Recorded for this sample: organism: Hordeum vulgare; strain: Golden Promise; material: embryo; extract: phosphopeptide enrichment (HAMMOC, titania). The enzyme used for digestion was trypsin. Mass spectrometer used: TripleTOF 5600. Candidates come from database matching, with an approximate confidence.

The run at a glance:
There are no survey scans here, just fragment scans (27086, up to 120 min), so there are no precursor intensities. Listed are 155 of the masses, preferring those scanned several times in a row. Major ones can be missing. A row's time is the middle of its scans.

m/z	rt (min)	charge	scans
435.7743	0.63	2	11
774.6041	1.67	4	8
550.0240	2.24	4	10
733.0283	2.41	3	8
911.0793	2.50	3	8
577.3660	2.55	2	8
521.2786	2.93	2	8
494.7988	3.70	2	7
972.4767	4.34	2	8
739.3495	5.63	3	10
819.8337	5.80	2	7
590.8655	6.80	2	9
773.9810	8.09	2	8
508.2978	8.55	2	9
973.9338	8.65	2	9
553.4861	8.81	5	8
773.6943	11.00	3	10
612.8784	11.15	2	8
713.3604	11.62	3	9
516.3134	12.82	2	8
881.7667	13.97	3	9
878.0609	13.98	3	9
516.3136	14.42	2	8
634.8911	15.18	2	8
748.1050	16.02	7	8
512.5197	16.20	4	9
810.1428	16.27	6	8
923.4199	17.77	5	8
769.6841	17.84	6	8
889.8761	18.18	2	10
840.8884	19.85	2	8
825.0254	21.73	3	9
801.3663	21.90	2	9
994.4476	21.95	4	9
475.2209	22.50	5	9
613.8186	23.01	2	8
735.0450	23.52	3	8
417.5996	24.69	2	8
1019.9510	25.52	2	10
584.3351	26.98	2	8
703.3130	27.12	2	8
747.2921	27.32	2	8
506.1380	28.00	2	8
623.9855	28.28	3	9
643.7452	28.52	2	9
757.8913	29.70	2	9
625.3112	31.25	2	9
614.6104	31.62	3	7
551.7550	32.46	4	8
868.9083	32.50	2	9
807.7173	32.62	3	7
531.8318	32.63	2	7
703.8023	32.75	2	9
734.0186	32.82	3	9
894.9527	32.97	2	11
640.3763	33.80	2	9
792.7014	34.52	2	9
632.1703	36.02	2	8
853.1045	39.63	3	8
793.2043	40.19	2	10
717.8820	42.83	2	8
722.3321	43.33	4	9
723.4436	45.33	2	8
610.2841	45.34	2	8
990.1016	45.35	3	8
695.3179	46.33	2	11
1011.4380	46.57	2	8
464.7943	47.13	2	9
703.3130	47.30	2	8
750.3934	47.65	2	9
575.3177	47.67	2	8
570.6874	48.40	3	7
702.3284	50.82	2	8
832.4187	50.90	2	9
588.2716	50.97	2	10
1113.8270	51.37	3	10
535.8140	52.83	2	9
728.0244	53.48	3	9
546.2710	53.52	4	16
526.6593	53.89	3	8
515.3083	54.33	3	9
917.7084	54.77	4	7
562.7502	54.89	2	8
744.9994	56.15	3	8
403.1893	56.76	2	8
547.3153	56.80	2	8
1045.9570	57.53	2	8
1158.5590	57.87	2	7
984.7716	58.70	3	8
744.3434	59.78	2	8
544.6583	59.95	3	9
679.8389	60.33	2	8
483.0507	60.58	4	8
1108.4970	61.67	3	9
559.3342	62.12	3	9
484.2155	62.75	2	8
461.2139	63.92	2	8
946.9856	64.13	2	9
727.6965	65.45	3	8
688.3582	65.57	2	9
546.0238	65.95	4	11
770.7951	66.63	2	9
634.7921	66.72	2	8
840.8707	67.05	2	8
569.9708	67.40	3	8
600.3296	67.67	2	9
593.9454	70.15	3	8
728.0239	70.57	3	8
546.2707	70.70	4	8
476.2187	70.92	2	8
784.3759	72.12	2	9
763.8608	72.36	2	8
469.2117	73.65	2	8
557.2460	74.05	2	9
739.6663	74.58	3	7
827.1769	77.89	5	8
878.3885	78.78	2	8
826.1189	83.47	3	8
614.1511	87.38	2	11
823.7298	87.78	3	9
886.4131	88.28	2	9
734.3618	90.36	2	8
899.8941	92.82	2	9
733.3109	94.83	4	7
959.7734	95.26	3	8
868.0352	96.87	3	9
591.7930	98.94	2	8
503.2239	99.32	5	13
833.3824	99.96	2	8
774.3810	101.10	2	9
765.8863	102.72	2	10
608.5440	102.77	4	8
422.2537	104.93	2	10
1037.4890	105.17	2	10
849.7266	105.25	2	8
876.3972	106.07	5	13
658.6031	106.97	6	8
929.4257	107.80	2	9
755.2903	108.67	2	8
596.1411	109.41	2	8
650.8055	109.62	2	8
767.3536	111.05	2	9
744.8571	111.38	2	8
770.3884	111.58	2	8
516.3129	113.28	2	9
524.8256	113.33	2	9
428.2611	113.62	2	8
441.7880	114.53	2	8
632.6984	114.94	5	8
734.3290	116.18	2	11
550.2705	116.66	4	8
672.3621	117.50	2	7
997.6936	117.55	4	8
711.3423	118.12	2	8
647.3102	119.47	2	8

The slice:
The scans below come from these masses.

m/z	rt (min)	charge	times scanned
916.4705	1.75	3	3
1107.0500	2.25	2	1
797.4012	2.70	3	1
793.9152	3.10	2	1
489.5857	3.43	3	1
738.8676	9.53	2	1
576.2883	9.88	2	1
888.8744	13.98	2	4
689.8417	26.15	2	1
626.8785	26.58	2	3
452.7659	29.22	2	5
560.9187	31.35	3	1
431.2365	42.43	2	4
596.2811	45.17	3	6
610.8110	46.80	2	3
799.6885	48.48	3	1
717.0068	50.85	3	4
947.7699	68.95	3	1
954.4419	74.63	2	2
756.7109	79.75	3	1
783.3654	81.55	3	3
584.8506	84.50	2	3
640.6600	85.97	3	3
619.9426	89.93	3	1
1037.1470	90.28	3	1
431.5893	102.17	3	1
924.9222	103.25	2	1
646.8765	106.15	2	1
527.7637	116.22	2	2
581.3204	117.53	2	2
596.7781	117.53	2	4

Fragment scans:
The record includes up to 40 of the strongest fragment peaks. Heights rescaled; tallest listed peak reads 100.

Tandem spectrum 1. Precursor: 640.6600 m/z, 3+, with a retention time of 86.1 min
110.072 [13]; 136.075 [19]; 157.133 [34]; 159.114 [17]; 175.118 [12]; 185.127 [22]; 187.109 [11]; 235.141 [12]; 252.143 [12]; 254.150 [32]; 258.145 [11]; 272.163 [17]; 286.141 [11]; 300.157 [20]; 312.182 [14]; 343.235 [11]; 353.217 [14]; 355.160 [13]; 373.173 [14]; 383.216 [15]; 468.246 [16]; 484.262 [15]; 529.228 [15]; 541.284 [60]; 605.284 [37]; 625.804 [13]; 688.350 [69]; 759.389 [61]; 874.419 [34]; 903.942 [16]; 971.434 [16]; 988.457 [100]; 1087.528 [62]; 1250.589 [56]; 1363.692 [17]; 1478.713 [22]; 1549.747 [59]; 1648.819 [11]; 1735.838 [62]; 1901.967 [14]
Proposed peptide: LASVADLYVNDAFGTAHR
Match confidence: 0.99
Fragment ions: y1 (175.118); y2 (312.182); y3 (383.216); y4 (484.262); y5 (541.284); y6 (688.350); y7 (759.389); y8 (874.419); y9 (988.457); y10 (1087.528); y11 (1250.589); y11(2+) (625.804); y12 (1363.692); y13 (1478.713); y14 (1549.747); y15 (1648.819); y16 (1735.838); y17(2+) (903.942); b2 (185.127); b3 (272.163); y9-NH3 (971.434); b3-H2O (254.150); b4-H2O (353.217); a2 (157.133); internal-SV-CO (159.114); internal-SV (187.109); internal-ASV (258.145); internal-VAD (286.141); internal-ADL (300.157); internal-SVAD (373.173); H immonium (110.072); Y immonium (136.075)

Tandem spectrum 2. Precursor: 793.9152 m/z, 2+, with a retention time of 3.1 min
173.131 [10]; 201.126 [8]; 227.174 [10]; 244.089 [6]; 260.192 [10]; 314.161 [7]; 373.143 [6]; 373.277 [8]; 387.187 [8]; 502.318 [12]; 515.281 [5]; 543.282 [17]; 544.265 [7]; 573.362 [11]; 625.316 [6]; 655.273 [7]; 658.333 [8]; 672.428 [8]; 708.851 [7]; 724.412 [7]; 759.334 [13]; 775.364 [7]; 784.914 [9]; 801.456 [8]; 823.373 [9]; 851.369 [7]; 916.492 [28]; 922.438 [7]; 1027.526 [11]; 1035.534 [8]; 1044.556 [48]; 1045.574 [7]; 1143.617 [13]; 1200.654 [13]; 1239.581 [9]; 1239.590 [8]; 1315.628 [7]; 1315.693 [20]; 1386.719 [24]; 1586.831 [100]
Proposed peptide: SLADGVQDEVAEIIK
Match confidence: 0.99
Fragment ions: y2 (260.192); y3 (373.277); y4 (502.318); y5 (573.362); y6 (672.428); y7 (801.456); y8 (916.492); y9 (1044.556); y10 (1143.617); y11 (1200.654); y12 (1315.693); y12(2+) (658.333); y13 (1386.719); b2 (201.126); b4 (387.187); b6 (543.282); y9-NH3 (1027.526); a2 (173.131); a6 (515.281); parent-H2O(2+) (784.914); parent (1586.831); internal-II (227.174)

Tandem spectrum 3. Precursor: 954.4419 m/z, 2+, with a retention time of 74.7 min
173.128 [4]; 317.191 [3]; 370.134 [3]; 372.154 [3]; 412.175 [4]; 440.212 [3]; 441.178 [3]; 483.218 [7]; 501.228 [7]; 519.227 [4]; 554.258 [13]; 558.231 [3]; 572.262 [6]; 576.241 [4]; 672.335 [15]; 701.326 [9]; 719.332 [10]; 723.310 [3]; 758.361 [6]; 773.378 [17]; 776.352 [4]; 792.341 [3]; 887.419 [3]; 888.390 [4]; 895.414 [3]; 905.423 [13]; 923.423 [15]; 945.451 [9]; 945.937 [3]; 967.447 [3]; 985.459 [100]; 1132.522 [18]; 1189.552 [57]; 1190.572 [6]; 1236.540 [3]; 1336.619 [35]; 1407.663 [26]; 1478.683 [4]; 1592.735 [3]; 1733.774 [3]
Proposed peptide: SIDGGAAFGFPDTPEEAAR
Match confidence: 0.99
Fragment ions: y3 (317.191); y6 (672.335); y7 (773.378); y8 (888.390); y9 (985.459); y10 (1132.522); y11 (1189.552); y12 (1336.619); y13 (1407.663); y14 (1478.683); y16 (1592.735); b6 (501.228); b7 (572.262); b8 (719.332); b9 (776.352); b10 (923.423); b13 (1236.540); b18 (1733.774); y9-H2O (967.447); b5-H2O (412.175); b6-H2O (483.218); b7-H2O (554.258); b8-H2O (701.326); b9-H2O (758.361); b10-H2O (905.423); a2 (173.128); parent-H2O(2+) (945.451); parent-NH3(2+) (945.937)

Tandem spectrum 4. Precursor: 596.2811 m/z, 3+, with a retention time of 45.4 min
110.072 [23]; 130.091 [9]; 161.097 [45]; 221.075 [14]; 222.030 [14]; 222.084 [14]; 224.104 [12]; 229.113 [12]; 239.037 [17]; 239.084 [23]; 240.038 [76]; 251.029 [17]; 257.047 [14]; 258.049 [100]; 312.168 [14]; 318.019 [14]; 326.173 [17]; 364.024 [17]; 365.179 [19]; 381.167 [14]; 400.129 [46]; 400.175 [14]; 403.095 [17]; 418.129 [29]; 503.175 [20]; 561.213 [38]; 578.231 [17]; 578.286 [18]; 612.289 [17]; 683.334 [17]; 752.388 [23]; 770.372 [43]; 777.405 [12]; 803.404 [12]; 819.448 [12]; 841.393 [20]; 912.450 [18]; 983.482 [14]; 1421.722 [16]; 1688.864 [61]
Proposed peptide: S(ph)PTPLDLAAASAYHHR
Match confidence: 0.80
Other possibilities: SPT(ph)PLDLAAASAYHHR - 0.20
The peaks do not settle the modification site.
Fragment ions (best match): y4 (612.289); y5 (683.334); y6 (770.372); y7 (841.393); y8 (912.450); y9 (983.482); y13 (1421.722); b4-H3PO4 (365.179); b8-H3PO4 (777.405); H immonium (110.072)

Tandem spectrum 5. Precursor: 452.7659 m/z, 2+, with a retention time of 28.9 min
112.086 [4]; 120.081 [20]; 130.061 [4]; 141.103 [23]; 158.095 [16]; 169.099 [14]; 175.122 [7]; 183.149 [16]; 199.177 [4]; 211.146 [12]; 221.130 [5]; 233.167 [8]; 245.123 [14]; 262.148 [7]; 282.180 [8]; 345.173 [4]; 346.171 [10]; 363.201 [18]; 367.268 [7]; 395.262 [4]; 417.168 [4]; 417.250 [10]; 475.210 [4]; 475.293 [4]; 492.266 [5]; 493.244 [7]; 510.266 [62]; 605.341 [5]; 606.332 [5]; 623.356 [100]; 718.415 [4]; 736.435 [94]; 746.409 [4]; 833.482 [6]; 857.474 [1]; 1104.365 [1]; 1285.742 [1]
Proposed peptide: APLLFTSR
Match confidence: 0.99
Fragment ions: y1 (175.122); y2 (262.148); y3 (363.201); y4 (510.266); y5 (623.356); y6 (736.435); y7 (833.482); y7(2+) (417.250); b2 (169.099); b3 (282.180); b4 (395.262); y1-NH3 (158.095); y2-NH3 (245.123); y3-NH3 (346.171); y4-H2O (492.266); y4-NH3 (493.244); y5-H2O (605.341); y5-NH3 (606.332); y6-H2O (718.415); a2 (141.103); a4 (367.268); internal-PL-CO (183.149); internal-PL (211.146); internal-LLFT (475.293); R-NH3 immonium (112.086); F immonium (120.081)

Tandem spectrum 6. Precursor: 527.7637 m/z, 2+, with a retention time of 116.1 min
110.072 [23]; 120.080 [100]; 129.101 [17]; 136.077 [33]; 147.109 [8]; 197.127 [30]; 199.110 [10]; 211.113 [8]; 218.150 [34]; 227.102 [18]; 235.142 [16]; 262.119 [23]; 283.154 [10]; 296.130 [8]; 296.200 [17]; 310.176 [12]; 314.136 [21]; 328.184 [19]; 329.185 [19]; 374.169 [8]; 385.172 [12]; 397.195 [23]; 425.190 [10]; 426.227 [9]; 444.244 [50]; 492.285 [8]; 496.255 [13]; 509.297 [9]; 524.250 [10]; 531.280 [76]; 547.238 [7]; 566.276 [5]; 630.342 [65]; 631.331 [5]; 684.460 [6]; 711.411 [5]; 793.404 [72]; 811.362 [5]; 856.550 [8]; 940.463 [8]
Proposed peptide: GGFYVSPEAK
Match confidence: 0.99
Fragment ions: y2 (218.150); y4 (444.244); y5 (531.280); y6 (630.342); y7 (793.404); y8 (940.463); b3 (262.119); b5 (524.250); y1-H2O (129.101); y3-H2O (329.185); y4-H2O (426.227); a5 (496.255); internal-PE (227.102); internal-SPE (314.136); internal-SPEA (385.172); F immonium (120.080); Y immonium (136.077)

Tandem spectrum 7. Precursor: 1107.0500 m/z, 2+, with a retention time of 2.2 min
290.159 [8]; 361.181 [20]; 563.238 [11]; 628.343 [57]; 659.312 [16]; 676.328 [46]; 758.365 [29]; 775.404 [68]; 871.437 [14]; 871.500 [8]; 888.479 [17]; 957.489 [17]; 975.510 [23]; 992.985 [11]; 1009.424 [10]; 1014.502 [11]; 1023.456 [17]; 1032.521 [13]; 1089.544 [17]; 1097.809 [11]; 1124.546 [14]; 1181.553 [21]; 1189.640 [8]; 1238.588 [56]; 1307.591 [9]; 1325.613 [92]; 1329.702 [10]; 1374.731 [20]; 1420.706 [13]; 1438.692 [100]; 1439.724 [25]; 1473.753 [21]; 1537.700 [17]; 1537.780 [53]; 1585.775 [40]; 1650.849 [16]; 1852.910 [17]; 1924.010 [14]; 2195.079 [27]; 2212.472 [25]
Proposed peptide: DLYGNIVLSGGTTM(ox)FPGIADR
Match confidence: 0.99
Fragment ions: y3 (361.181); y6 (628.343); y10 (1124.546); y11 (1181.553); y12 (1238.588); y13 (1325.613); y15 (1537.780); y16 (1650.849); y19(2+) (992.985); b5 (563.238); b6 (676.328); b7 (775.404); b8 (888.479); b9 (975.510); b10 (1032.521); b11 (1089.544); b14 (1438.692); b15 (1585.775); b18 (1852.910); y13-H2O (1307.591); y14-H2O (1420.706); b6-NH3 (659.312); b7-NH3 (758.365); b9-H2O (957.489)

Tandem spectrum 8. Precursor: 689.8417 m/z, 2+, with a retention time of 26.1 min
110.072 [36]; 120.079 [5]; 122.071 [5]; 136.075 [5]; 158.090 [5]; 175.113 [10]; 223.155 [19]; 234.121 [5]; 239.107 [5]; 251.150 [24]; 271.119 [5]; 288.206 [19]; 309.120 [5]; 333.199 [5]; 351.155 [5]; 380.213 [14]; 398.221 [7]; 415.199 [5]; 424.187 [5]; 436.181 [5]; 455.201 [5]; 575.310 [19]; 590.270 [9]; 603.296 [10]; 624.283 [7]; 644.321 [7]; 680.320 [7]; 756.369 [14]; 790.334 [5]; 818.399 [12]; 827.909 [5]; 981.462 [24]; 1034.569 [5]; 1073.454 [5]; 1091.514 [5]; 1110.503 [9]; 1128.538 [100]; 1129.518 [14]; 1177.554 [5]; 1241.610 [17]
Proposed peptide: HLFYQDASELR
Match confidence: 0.99
Fragment ions: y2 (288.206); y5 (575.310); y7 (818.399); y8 (981.462); y9 (1128.538); y10 (1241.610); b2 (251.150); b3 (398.221); y1-NH3 (158.090); y9-H2O (1110.503); b3-H2O (380.213); b9-H2O (1073.454); a2 (223.155); H immonium (110.072); F immonium (120.079); Y immonium (136.075)

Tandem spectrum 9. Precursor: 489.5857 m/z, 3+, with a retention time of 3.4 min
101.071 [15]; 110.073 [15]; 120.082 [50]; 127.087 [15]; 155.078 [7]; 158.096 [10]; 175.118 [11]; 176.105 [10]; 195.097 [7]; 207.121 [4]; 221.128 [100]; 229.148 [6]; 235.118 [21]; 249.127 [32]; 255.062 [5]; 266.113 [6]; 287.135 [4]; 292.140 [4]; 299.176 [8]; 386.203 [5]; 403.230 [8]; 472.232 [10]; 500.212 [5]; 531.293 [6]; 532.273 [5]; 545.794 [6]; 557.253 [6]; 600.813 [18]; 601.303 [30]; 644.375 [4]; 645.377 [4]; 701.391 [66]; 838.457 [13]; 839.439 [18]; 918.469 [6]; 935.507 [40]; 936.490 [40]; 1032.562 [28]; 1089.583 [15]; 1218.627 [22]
Proposed peptide: TFQ(deam)GPPHGIQVER
Match confidence: 0.90
Fragment ions: y1 (175.118); y3 (403.230); y4 (531.293); y5 (644.375); y6 (701.391); y7 (838.457); y8 (935.507); y9 (1032.562); y10 (1089.583); y11 (1218.627); b2 (249.127); y2-NH3 (287.135); y3-NH3 (386.203); y8-NH3 (918.469); y11-H2O(2+) (600.813); y11-NH3(2+) (601.303); a2 (221.128); internal-PH (235.118); internal-PHG (292.140); Q immonium (101.071); H immonium (110.073); F immonium (120.082)

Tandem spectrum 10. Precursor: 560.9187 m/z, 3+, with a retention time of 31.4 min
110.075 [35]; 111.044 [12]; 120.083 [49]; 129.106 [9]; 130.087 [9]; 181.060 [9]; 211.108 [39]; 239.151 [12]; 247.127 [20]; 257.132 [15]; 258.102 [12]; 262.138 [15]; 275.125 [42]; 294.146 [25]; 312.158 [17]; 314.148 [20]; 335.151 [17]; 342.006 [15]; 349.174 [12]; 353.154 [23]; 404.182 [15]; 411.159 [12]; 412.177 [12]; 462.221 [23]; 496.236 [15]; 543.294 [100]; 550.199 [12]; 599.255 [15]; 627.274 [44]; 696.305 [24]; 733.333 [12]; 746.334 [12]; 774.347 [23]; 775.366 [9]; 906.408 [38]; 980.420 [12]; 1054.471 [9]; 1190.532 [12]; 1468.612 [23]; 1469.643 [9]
Proposed peptide: LC(cam)GRDVSEDEMIEK
Match confidence: 0.30
Other possibilities: something unlisted - 0.70
Fragment ions: y8 (980.420); y1-NH3 (130.087); y6-H2O (746.334)

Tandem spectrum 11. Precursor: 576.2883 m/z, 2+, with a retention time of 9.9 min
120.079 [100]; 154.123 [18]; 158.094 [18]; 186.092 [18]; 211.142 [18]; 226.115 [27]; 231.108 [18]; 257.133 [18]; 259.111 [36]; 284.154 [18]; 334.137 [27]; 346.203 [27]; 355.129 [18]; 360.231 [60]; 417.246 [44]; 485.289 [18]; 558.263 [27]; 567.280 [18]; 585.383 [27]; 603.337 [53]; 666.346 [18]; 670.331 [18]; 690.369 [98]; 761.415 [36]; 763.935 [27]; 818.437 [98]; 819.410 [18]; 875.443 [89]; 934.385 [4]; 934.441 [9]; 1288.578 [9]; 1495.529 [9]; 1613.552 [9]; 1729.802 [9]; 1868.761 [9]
Proposed peptide: (ac)-SFGGASSVAAGAK
Match confidence: 0.99
Fragment ions: y4 (346.203); y5 (417.246); y7 (603.337); y8 (690.369); y9 (761.415); y10 (818.437); y11 (875.443); b3 (334.137); b11 (934.441); b2-H2O (259.111); parent-H2O(2+) (567.280); F immonium (120.079)

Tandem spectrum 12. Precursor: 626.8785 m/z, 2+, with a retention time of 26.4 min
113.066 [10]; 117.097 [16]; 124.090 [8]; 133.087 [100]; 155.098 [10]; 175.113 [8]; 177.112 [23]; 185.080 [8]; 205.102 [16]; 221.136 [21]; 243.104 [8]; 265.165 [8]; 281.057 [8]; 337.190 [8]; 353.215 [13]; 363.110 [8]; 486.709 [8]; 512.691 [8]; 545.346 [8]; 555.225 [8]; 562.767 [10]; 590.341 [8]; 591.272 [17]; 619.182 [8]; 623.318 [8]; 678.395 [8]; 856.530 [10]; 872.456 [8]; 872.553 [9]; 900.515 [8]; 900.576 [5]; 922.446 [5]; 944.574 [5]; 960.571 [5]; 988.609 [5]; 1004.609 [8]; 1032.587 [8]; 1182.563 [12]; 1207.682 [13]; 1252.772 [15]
Proposed peptide: not identified

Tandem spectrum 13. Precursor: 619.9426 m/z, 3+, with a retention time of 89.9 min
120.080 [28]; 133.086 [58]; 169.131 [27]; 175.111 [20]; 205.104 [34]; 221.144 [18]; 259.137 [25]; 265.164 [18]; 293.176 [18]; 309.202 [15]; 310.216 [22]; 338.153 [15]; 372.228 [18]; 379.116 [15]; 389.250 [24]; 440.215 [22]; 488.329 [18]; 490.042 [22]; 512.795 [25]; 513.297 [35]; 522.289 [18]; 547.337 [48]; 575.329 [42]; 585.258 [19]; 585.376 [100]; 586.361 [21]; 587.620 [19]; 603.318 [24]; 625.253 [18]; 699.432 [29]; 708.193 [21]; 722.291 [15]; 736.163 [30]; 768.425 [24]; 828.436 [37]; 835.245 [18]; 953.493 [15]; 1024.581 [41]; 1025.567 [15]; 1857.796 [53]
Proposed peptide: none found

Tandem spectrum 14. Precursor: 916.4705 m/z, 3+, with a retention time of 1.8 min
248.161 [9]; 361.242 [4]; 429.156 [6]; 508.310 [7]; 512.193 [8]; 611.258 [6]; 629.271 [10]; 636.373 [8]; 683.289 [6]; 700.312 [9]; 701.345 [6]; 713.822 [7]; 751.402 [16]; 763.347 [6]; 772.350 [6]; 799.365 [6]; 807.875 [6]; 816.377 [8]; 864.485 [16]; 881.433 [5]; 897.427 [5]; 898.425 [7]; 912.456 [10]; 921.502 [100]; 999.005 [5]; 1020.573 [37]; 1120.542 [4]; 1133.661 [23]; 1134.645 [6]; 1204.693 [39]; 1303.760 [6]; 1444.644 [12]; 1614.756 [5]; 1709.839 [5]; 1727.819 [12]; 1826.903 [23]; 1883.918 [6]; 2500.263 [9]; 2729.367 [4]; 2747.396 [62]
Proposed peptide: KQESVEDVPC(cam)GNTVALVGLDQFITK
Match confidence: 0.99
Fragment ions: y2 (248.161); y3 (361.242); y4 (508.310); y5 (636.373); y6 (751.402); y7 (864.485); y8 (921.502); y9 (1020.573); y10 (1133.661); y11 (1204.693); y12 (1303.760); b6 (701.345); b7 (816.377); b13 (1444.644); b14(2+) (772.350); b15 (1614.756); b15(2+) (807.875); b16 (1727.819); b17 (1826.903); b18 (1883.918); b19(2+) (999.005); b21(2+) (1120.542); b23 (2500.263); b8-H2O (897.427); b8-NH3 (898.425); b13-H2O(2+) (713.822); b14-H2O(2+) (763.347); b15-NH3(2+) (799.365); b16-H2O (1709.839); parent (2747.396); internal-PC(cam)GN (429.156); internal-PC(cam)GNTV (629.271)

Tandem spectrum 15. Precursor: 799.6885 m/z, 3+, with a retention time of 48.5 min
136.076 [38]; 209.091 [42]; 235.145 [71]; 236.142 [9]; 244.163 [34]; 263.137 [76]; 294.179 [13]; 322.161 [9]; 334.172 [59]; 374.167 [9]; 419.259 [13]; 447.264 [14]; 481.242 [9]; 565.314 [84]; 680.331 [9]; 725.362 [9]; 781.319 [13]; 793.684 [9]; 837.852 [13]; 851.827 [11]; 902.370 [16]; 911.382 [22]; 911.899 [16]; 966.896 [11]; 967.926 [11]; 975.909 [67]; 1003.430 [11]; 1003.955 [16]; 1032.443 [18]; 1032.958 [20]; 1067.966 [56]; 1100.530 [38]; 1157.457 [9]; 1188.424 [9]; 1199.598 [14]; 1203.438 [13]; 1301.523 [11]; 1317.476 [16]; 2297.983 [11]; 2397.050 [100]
Proposed peptide: VYAIFTSNAINC(gsh)DDPSHPK
Match confidence: 0.85
Other possibilities: something unlisted - 0.15
Fragment ions: y2 (244.163); y5 (565.314); y6 (680.331); y8 (1203.438); y9 (1317.476); y13(2+) (851.827); y14(2+) (902.370); y15(2+) (975.909); y16(2+) (1032.443); y17(2+) (1067.966); y18 (2297.983); b2 (263.137); b3 (334.172); b4 (447.264); y15-H2O(2+) (966.896); a2 (235.145); parent-H2O(3+) (793.684); parent (2397.050); internal-TSNA (374.167); Y immonium (136.076)

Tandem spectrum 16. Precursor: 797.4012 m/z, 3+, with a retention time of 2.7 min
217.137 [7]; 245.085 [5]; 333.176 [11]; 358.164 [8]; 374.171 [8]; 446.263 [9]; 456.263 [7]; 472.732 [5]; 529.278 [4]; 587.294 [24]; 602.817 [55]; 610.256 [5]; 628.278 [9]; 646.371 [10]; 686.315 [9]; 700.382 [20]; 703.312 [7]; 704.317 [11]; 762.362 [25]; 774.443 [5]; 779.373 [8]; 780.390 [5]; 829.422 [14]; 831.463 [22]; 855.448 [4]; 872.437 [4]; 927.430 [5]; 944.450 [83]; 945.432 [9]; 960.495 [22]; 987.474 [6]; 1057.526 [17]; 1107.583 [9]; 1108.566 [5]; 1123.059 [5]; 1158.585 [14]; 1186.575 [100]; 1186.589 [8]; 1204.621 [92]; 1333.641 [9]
Proposed peptide: RVEAMIEDLEPFEGQSLLDAK
Match confidence: 0.99
Fragment ions: y3 (333.176); y4 (446.263); y6 (646.371); y7 (774.443); y8 (831.463); y9 (960.495); y10 (1107.583); y11 (1204.621); y11(2+) (602.817); y12 (1333.641); b4 (456.263); b5 (587.294); b6 (700.382); b7 (829.422); b8 (944.450); b8(2+) (472.732); b9 (1057.526); b9(2+) (529.278); b10 (1186.575); y11-H2O (1186.589); b8-NH3 (927.430); a10 (1158.585); internal-IED (358.164); internal-EPF (374.171)

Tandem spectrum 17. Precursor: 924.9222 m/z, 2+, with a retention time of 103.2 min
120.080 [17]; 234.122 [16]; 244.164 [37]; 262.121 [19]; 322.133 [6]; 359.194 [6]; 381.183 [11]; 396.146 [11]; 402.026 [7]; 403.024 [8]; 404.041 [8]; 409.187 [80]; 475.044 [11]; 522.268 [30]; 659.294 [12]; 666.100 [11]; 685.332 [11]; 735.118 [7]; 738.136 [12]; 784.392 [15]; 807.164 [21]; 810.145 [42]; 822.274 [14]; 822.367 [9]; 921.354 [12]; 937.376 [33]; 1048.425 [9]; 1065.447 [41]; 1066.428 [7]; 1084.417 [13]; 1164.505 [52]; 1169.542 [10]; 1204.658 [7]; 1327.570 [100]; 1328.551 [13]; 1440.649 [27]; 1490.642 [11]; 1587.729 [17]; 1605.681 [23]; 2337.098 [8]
Proposed peptide: NFFIYVQDYNDADPK
Match confidence: 0.99
Fragment ions: y2 (244.164); y3 (359.194); y6 (659.294); y7 (822.367); y8 (937.376); y9 (1065.447); y10 (1164.505); y11 (1327.570); y12 (1440.649); y13 (1587.729); b2 (262.121); b3 (409.187); b4 (522.268); b5 (685.332); b6 (784.392); b12 (1490.642); b13 (1605.681); y9-NH3 (1048.425); a2 (234.122); a3 (381.183); F immonium (120.080)

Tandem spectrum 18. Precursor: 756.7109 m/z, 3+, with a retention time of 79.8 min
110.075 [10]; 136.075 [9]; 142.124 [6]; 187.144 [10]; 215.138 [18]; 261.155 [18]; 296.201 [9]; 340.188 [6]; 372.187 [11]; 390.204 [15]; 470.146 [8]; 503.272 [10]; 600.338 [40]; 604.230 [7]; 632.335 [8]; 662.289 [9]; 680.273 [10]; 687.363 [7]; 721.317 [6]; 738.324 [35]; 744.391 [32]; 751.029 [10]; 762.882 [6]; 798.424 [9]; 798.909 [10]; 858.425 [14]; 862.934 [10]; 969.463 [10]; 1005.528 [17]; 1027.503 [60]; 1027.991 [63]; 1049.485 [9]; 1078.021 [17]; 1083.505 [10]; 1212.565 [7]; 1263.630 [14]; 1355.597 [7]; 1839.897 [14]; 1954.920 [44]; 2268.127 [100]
Proposed peptide: LTVDDELRTGYFNGSPLEGGK
Match confidence: 0.99
Fragment ions: y3 (261.155); y4 (390.204); y6 (600.338); y7 (687.363); y8 (744.391); y9 (858.425); y15(2+) (798.424); y16(2+) (862.934); y17 (1839.897); y18 (1954.920); y19(2+) (1027.503); y20(2+) (1078.021); b2 (215.138); b11 (1263.630); b13(2+) (762.882); y4-H2O (372.187); y18-NH3(2+) (969.463); b3-H2O (296.201); a2 (187.144); parent-NH3(3+) (751.029); parent (2268.127); internal-PLE (340.188); Y immonium (136.075)

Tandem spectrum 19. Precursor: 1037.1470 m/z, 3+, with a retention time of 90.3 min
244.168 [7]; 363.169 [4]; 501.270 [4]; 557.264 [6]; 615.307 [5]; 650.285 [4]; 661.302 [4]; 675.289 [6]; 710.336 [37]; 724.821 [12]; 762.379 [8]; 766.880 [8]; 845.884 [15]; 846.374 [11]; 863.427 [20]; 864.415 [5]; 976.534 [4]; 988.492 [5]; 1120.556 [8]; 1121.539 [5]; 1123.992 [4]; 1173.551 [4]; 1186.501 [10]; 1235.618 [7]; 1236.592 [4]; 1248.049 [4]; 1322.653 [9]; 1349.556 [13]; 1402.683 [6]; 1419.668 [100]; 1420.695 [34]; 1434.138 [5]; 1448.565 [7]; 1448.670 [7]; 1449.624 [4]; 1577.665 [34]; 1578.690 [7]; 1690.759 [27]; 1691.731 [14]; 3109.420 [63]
Proposed peptide: SGYFDETKEEYVEIPSDSGITFNEQPK
Match confidence: 0.90
Fragment ions: y2 (244.168); y4 (501.270); y5 (615.307); y6 (762.379); y7 (863.427); y10 (1120.556); y13 (1419.668); y13(2+) (710.336); y14(2+) (766.880); b10 (1186.501); b11 (1349.556); b11(2+) (675.289); b12(2+) (724.821); b13 (1577.665); b14 (1690.759); b14(2+) (845.884); b20(2+) (1123.992); b22(2+) (1248.049); parent (3109.420); internal-TFN (363.169)

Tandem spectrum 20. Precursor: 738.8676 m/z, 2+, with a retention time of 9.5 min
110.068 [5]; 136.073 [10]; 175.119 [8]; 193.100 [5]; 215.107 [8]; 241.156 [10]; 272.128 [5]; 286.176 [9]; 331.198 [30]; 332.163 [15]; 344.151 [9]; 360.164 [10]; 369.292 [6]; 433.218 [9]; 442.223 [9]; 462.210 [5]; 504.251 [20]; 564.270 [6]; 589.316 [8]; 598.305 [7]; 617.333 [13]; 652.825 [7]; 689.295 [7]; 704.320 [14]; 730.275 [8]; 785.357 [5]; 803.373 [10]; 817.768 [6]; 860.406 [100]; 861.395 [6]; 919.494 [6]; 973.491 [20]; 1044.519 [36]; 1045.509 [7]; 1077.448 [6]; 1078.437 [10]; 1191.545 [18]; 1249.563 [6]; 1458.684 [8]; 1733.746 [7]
Proposed peptide: TAIM(ox)AIGVDEEPSK
Match confidence: 0.99
Fragment ions: y3 (331.198); y6 (704.320); y7 (803.373); y8 (860.406); y9 (973.491); y10 (1044.519); y11 (1191.545); y12(2+) (652.825); b3 (286.176); b4 (433.218); b5 (504.251); b6 (617.333); y4-H2O (442.223); y7-H2O (785.357); internal-AIM(ox) (332.163)

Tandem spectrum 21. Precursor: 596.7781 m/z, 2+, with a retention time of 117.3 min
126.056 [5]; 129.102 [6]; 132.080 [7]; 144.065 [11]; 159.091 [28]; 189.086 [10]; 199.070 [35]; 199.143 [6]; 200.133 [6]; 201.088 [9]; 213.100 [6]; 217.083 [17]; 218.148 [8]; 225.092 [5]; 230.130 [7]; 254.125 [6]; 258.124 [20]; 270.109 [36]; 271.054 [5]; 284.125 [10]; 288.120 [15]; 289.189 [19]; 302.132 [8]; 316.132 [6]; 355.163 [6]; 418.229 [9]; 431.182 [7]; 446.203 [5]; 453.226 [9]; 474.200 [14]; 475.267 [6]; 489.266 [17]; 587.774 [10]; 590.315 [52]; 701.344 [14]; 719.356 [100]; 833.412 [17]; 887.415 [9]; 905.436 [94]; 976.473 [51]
Proposed peptide: DTAWETAEAAK
Match confidence: 0.99
Fragment ions: y2 (218.148); y3 (289.189); y4 (418.229); y5 (489.266); y6 (590.315); y7 (719.356); y8 (905.436); y8(2+) (453.226); y9 (976.473); b2 (217.083); b3 (288.120); b4 (474.200); y1-H2O (129.102); y7-H2O (701.344); y8-H2O (887.415); b2-H2O (199.070); b3-H2O (270.109); a2 (189.086); a4 (446.203); parent-H2O(2+) (587.774); internal-AE (201.088); internal-AW-CO (230.130); internal-AW (258.124); internal-WE (316.132); W immonium (159.091)

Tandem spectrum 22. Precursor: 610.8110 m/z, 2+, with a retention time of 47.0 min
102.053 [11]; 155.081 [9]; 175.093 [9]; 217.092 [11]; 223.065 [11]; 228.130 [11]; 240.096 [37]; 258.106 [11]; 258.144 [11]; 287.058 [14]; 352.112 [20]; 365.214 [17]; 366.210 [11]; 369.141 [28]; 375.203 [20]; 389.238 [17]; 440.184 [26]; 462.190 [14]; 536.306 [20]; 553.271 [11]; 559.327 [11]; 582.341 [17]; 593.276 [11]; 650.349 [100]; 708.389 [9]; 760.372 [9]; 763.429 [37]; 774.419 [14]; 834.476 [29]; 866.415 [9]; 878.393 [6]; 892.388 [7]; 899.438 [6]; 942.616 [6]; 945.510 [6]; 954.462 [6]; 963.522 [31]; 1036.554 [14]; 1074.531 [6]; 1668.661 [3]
Proposed peptide: EQEAINFLEK
Match confidence: 0.99
Fragment ions: y3 (389.238); y4 (536.306); y5 (650.349); y6 (763.429); y7 (834.476); y8 (963.522); b2 (258.106); b9 (1074.531); y2-H2O (258.144); y8-H2O (945.510); b2-H2O (240.096); b3-H2O (369.141); b4-H2O (440.184); b5-H2O (553.271); a1 (102.053); internal-INF (375.203)

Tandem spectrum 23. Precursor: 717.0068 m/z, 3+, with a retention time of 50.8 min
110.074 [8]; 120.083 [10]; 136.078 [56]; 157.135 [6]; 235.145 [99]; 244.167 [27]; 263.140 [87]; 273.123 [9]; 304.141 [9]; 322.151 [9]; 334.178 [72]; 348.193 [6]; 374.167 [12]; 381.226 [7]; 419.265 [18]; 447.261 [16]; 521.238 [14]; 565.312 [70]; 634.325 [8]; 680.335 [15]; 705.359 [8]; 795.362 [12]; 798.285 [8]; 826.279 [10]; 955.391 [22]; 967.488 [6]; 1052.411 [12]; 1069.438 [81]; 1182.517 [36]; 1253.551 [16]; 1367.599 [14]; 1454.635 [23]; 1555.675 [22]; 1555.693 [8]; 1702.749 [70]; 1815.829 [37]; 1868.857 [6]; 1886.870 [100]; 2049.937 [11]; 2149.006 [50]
Against scan 15, the neutral mass is about 248.05 Da lighter. Recurring here: scan 15's b2, b3, b4, y2, y5 and y6. Moved by the same mass: scan 15's y8 to 955.391, y9 to 1069.438, y18 to 2049.937.
Proposed peptide: VYAIFTSNAINC(cam)DDPSHPK
Match confidence: 0.99
Fragment ions: y2 (244.167); y3 (381.226); y5 (565.312); y6 (680.335); y7 (795.362); y8 (955.391); y9 (1069.438); y10 (1182.517); y11 (1253.551); y12 (1367.599); y13 (1454.635); y14 (1555.675); y15 (1702.749); y16 (1815.829); y17 (1886.870); y18 (2049.937); b2 (263.140); b3 (334.178); b4 (447.261); b9 (967.488); y9-NH3 (1052.411); y17-H2O (1868.857); a2 (235.145); a4 (419.265); parent (2149.006); internal-PSH-H2O (304.141); internal-PSH (322.151); internal-YAI (348.193); internal-TSNA (374.167); H immonium (110.074); F immonium (120.083); Y immonium (136.078)

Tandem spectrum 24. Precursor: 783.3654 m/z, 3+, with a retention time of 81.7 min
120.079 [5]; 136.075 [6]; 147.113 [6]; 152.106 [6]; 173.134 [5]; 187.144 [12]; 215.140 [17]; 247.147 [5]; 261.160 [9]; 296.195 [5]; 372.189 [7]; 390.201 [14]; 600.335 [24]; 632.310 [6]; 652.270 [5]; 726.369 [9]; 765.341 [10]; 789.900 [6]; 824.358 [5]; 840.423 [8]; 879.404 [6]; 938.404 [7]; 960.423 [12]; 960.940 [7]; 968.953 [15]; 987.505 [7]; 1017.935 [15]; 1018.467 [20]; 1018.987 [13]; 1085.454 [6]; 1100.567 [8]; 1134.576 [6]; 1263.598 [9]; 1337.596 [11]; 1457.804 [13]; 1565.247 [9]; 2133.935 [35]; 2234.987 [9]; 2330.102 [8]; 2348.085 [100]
Relative to scan 18, this peptide measures about 79.96 Da heavier. Recurring here: that scan's b2, y3, y4 and y6. Moved by the same mass: that scan's y8 to 824.358, y9 to 938.404.
Proposed peptide: LTVDDELRTGYFNGS(ph)PLEGGK
Match confidence: 0.99
Fragment ions: y1 (147.113); y3 (261.160); y4 (390.201); y6 (600.335); y8 (824.358); y9 (938.404); y10 (1085.454); y17(2+) (960.423); y18(2+) (1017.935); y19 (2133.935); y20 (2234.987); b2 (215.140); b10 (1100.567); b11 (1263.598); b11(2+) (632.310); y4-H2O (372.189); y8-H3PO4 (726.369); y9-H3PO4 (840.423); y10-H3PO4 (987.505); y18-H3PO4(2+) (968.953); b3-H2O (296.195); a2 (187.144); parent (2348.085); F immonium (120.079); Y immonium (136.075)

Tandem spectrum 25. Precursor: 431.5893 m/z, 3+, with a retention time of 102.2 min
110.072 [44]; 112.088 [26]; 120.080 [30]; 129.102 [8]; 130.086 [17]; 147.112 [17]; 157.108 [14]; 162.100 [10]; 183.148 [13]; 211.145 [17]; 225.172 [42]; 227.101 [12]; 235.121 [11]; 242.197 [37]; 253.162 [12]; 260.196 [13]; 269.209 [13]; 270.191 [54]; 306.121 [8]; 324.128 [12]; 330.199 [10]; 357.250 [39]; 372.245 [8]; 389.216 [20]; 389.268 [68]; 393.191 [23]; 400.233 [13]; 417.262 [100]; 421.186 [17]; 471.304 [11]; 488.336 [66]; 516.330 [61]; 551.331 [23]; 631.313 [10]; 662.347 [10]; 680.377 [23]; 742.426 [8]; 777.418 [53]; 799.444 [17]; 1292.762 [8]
Proposed peptide: RIFVPEGHPLK
Match confidence: 0.99
Fragment ions: y1 (147.112); y2 (260.196); y3 (357.250); y5 (551.331); y6 (680.377); y7 (777.418); y7(2+) (389.216); b2 (270.191); b3 (417.262); b4 (516.330); b6 (742.426); b7 (799.444); b7(2+) (400.233); y1-H2O (129.102); y1-NH3 (130.086); b2-NH3 (253.162); a2 (242.197); a3 (389.268); a4 (488.336); internal-PL-CO (183.148); internal-PL (211.145); internal-PE (227.101); internal-HP (235.121); internal-EGH-H2O (306.121); internal-EGH (324.128); internal-PEGH (421.186); H immonium (110.072); R-NH3 immonium (112.088); F immonium (120.080)

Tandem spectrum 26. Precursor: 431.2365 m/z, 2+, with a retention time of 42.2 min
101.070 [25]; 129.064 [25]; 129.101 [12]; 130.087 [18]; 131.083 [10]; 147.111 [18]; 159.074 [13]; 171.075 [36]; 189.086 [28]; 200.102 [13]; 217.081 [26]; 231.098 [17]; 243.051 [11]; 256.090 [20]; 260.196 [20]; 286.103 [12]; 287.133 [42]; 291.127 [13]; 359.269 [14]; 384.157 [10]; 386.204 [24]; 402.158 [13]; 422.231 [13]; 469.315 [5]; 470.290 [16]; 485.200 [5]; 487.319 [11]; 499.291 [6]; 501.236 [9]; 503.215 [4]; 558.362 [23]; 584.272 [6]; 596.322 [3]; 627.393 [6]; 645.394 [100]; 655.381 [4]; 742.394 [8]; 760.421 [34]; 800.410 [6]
Proposed peptide: TDSAQVLK
Match confidence: 0.99
Fragment ions: y1 (147.111); y2 (260.196); y3 (359.269); y4 (487.319); y5 (558.362); y6 (645.394); y7 (760.421); b2 (217.081); b5 (503.215); y1-H2O (129.101); y1-NH3 (130.087); y4-H2O (469.315); y4-NH3 (470.290); y6-H2O (627.393); b3-H2O (286.103); b5-H2O (485.200); b6-H2O (584.272); a2 (189.086); parent-H2O(2+) (422.231); internal-AQ (200.102); internal-SAQ (287.133); internal-SAQV (386.204); Q immonium (101.070)

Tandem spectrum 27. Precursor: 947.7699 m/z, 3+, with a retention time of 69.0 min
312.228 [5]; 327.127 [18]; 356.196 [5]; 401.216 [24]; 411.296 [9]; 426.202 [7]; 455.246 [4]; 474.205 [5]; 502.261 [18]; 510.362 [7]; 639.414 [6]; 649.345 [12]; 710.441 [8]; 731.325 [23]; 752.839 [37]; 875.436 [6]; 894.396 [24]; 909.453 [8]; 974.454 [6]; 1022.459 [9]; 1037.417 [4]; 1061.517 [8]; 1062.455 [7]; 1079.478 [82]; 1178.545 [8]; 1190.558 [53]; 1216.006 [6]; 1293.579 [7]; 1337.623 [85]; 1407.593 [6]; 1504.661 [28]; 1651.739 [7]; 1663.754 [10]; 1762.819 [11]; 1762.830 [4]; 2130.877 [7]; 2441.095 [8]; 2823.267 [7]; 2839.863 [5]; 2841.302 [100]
Proposed peptide: AAAAAVGHPEWEFPNDVGQYNDTPER
Match confidence: 0.99
Fragment ions: y3 (401.216); y4 (502.261); y6 (731.325); y7 (894.396); y8 (1022.459); y9 (1079.478); y10 (1178.545); y11 (1293.579); y13 (1504.661); y13(2+) (752.839); y14 (1651.739); b5 (356.196); b8 (649.345); b10 (875.436); b11 (1061.517); b12 (1190.558); b13 (1337.623); b16 (1663.754); b17 (1762.819); b19(2+) (974.454); b23 (2441.095); y9-NH3 (1062.455); parent (2841.302); internal-PNDV (426.202)

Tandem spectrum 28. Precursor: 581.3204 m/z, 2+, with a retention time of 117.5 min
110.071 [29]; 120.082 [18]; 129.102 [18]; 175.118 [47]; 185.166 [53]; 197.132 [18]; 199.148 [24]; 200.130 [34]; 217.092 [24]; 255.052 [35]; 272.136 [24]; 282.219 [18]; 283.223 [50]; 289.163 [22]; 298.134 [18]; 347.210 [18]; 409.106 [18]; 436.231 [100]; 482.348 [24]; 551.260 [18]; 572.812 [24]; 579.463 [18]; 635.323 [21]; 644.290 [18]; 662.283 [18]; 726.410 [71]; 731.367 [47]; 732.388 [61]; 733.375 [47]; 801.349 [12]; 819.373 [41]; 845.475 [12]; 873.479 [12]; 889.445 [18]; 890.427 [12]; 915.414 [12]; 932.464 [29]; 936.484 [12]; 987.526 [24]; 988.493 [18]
Proposed peptide: IVIREDFNR
Match confidence: 0.99
Fragment ions: y1 (175.118); y2 (289.163); y3 (436.231); y4 (551.260); b4 (482.348); b6 (726.410); b7 (873.479); b8 (987.526); y2-NH3 (272.136); y5-H2O (662.283); y6-NH3 (819.373); y7-NH3 (932.464); a2 (185.166); parent-NH3(2+) (572.812); F immonium (120.082)

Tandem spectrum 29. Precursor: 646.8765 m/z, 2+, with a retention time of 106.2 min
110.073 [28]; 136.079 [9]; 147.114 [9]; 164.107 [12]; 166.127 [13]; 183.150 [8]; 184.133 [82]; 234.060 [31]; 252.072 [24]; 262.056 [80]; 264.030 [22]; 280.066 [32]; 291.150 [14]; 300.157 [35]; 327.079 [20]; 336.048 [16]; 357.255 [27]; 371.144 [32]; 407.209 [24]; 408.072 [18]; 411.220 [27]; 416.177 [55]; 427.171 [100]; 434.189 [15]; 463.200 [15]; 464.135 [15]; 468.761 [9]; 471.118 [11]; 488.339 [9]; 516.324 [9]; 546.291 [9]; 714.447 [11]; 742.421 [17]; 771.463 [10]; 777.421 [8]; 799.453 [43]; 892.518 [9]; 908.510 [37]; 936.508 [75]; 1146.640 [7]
Same neutral mass as scan 25, in a different charge state, but 4 min later. Shared peaks include scan 25's b4, b6, b7, y1, y3 and y7.
Proposed peptide: RIFVPEGHPLK
Match confidence: 0.99
Fragment ions: y1 (147.114); y3 (357.255); y7 (777.421); b4 (516.324); b6 (742.421); b7 (799.453); b8 (936.508); b8(2+) (468.761); b10 (1146.640); a4 (488.339); a8 (908.510); H immonium (110.073)

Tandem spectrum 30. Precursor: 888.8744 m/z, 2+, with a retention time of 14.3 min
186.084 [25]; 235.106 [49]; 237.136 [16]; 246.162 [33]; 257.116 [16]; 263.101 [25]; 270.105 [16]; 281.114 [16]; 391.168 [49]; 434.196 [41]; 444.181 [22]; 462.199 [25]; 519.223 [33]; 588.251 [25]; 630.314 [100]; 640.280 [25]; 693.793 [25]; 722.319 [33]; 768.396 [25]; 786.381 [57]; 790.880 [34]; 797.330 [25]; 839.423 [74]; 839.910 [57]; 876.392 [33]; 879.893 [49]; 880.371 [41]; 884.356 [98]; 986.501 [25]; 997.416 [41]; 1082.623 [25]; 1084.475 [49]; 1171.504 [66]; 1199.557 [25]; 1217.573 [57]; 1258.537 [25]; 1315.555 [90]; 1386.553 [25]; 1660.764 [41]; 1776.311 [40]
Proposed peptide: DFAGAGSSSLSS(ph)PTADAR
Match confidence: 0.95
Fragment ions: y6 (630.314); y7 (797.330); y8 (884.356); y9 (997.416); y10 (1084.475); y11 (1171.504); y12 (1258.537); y13 (1315.555); y14(2+) (693.793); y15(2+) (722.319); b2 (263.101); b4 (391.168); b5 (462.199); b6 (519.223); y8-H3PO4 (786.381); y10-H3PO4 (986.501); y13-H3PO4 (1217.573); b5-H2O (444.181); b7-H2O (588.251); a2 (235.106); parent-NH3(2+) (880.371)

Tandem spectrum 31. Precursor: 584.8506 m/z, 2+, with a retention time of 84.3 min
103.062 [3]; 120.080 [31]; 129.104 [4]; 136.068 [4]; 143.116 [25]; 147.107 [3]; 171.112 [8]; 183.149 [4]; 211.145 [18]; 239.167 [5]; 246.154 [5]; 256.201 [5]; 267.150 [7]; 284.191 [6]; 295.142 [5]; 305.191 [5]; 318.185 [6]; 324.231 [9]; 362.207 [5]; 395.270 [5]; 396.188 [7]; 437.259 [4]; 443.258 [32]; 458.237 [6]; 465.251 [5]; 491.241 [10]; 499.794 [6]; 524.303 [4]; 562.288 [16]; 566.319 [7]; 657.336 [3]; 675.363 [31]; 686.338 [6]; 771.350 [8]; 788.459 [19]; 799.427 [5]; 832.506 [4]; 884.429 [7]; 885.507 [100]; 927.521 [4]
Proposed peptide: GLIPLLAEGSAK
Match confidence: 0.99
Fragment ions: y4 (362.207); y5 (491.241); y6 (562.288); y7 (675.363); y8 (788.459); y9 (885.507); y9(2+) (443.258); y10(2+) (499.794); b2 (171.112); y1-H2O (129.104); a2 (143.116); a3 (256.201); internal-IP-CO (183.149); internal-IP (211.145); internal-LIP (324.231)

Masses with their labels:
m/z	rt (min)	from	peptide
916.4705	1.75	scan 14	KQESVEDVPC(cam)GNTVALVGLDQFITK
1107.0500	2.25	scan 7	DLYGNIVLSGGTTM(ox)FPGIADR
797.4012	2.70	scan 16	RVEAMIEDLEPFEGQSLLDAK
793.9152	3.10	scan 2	SLADGVQDEVAEIIK
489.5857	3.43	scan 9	TFQ(deam)GPPHGIQVER
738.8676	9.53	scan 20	TAIM(ox)AIGVDEEPSK
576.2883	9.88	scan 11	(ac)-SFGGASSVAAGAK
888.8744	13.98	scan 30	DFAGAGSSSLSS(ph)PTADAR
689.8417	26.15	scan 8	HLFYQDASELR
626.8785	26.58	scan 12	no label
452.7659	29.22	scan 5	APLLFTSR
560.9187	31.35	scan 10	LC(cam)GRDVSEDEMIEK (only a guess)
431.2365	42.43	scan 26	TDSAQVLK
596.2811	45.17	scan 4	S(ph)PTPLDLAAASAYHHR (site uncertain)
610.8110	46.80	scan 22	EQEAINFLEK
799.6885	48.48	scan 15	VYAIFTSNAINC(gsh)DDPSHPK
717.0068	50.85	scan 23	VYAIFTSNAINC(cam)DDPSHPK
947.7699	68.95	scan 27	AAAAAVGHPEWEFPNDVGQYNDTPER
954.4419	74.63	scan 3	SIDGGAAFGFPDTPEEAAR
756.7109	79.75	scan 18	LTVDDELRTGYFNGSPLEGGK
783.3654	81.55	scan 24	LTVDDELRTGYFNGS(ph)PLEGGK
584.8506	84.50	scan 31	GLIPLLAEGSAK
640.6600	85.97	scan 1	LASVADLYVNDAFGTAHR
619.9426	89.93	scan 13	no label
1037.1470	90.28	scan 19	SGYFDETKEEYVEIPSDSGITFNEQPK
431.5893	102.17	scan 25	RIFVPEGHPLK
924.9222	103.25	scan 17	NFFIYVQDYNDADPK
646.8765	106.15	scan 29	RIFVPEGHPLK
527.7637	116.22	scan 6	GGFYVSPEAK
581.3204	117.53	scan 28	IVIREDFNR
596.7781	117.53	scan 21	DTAWETAEAAK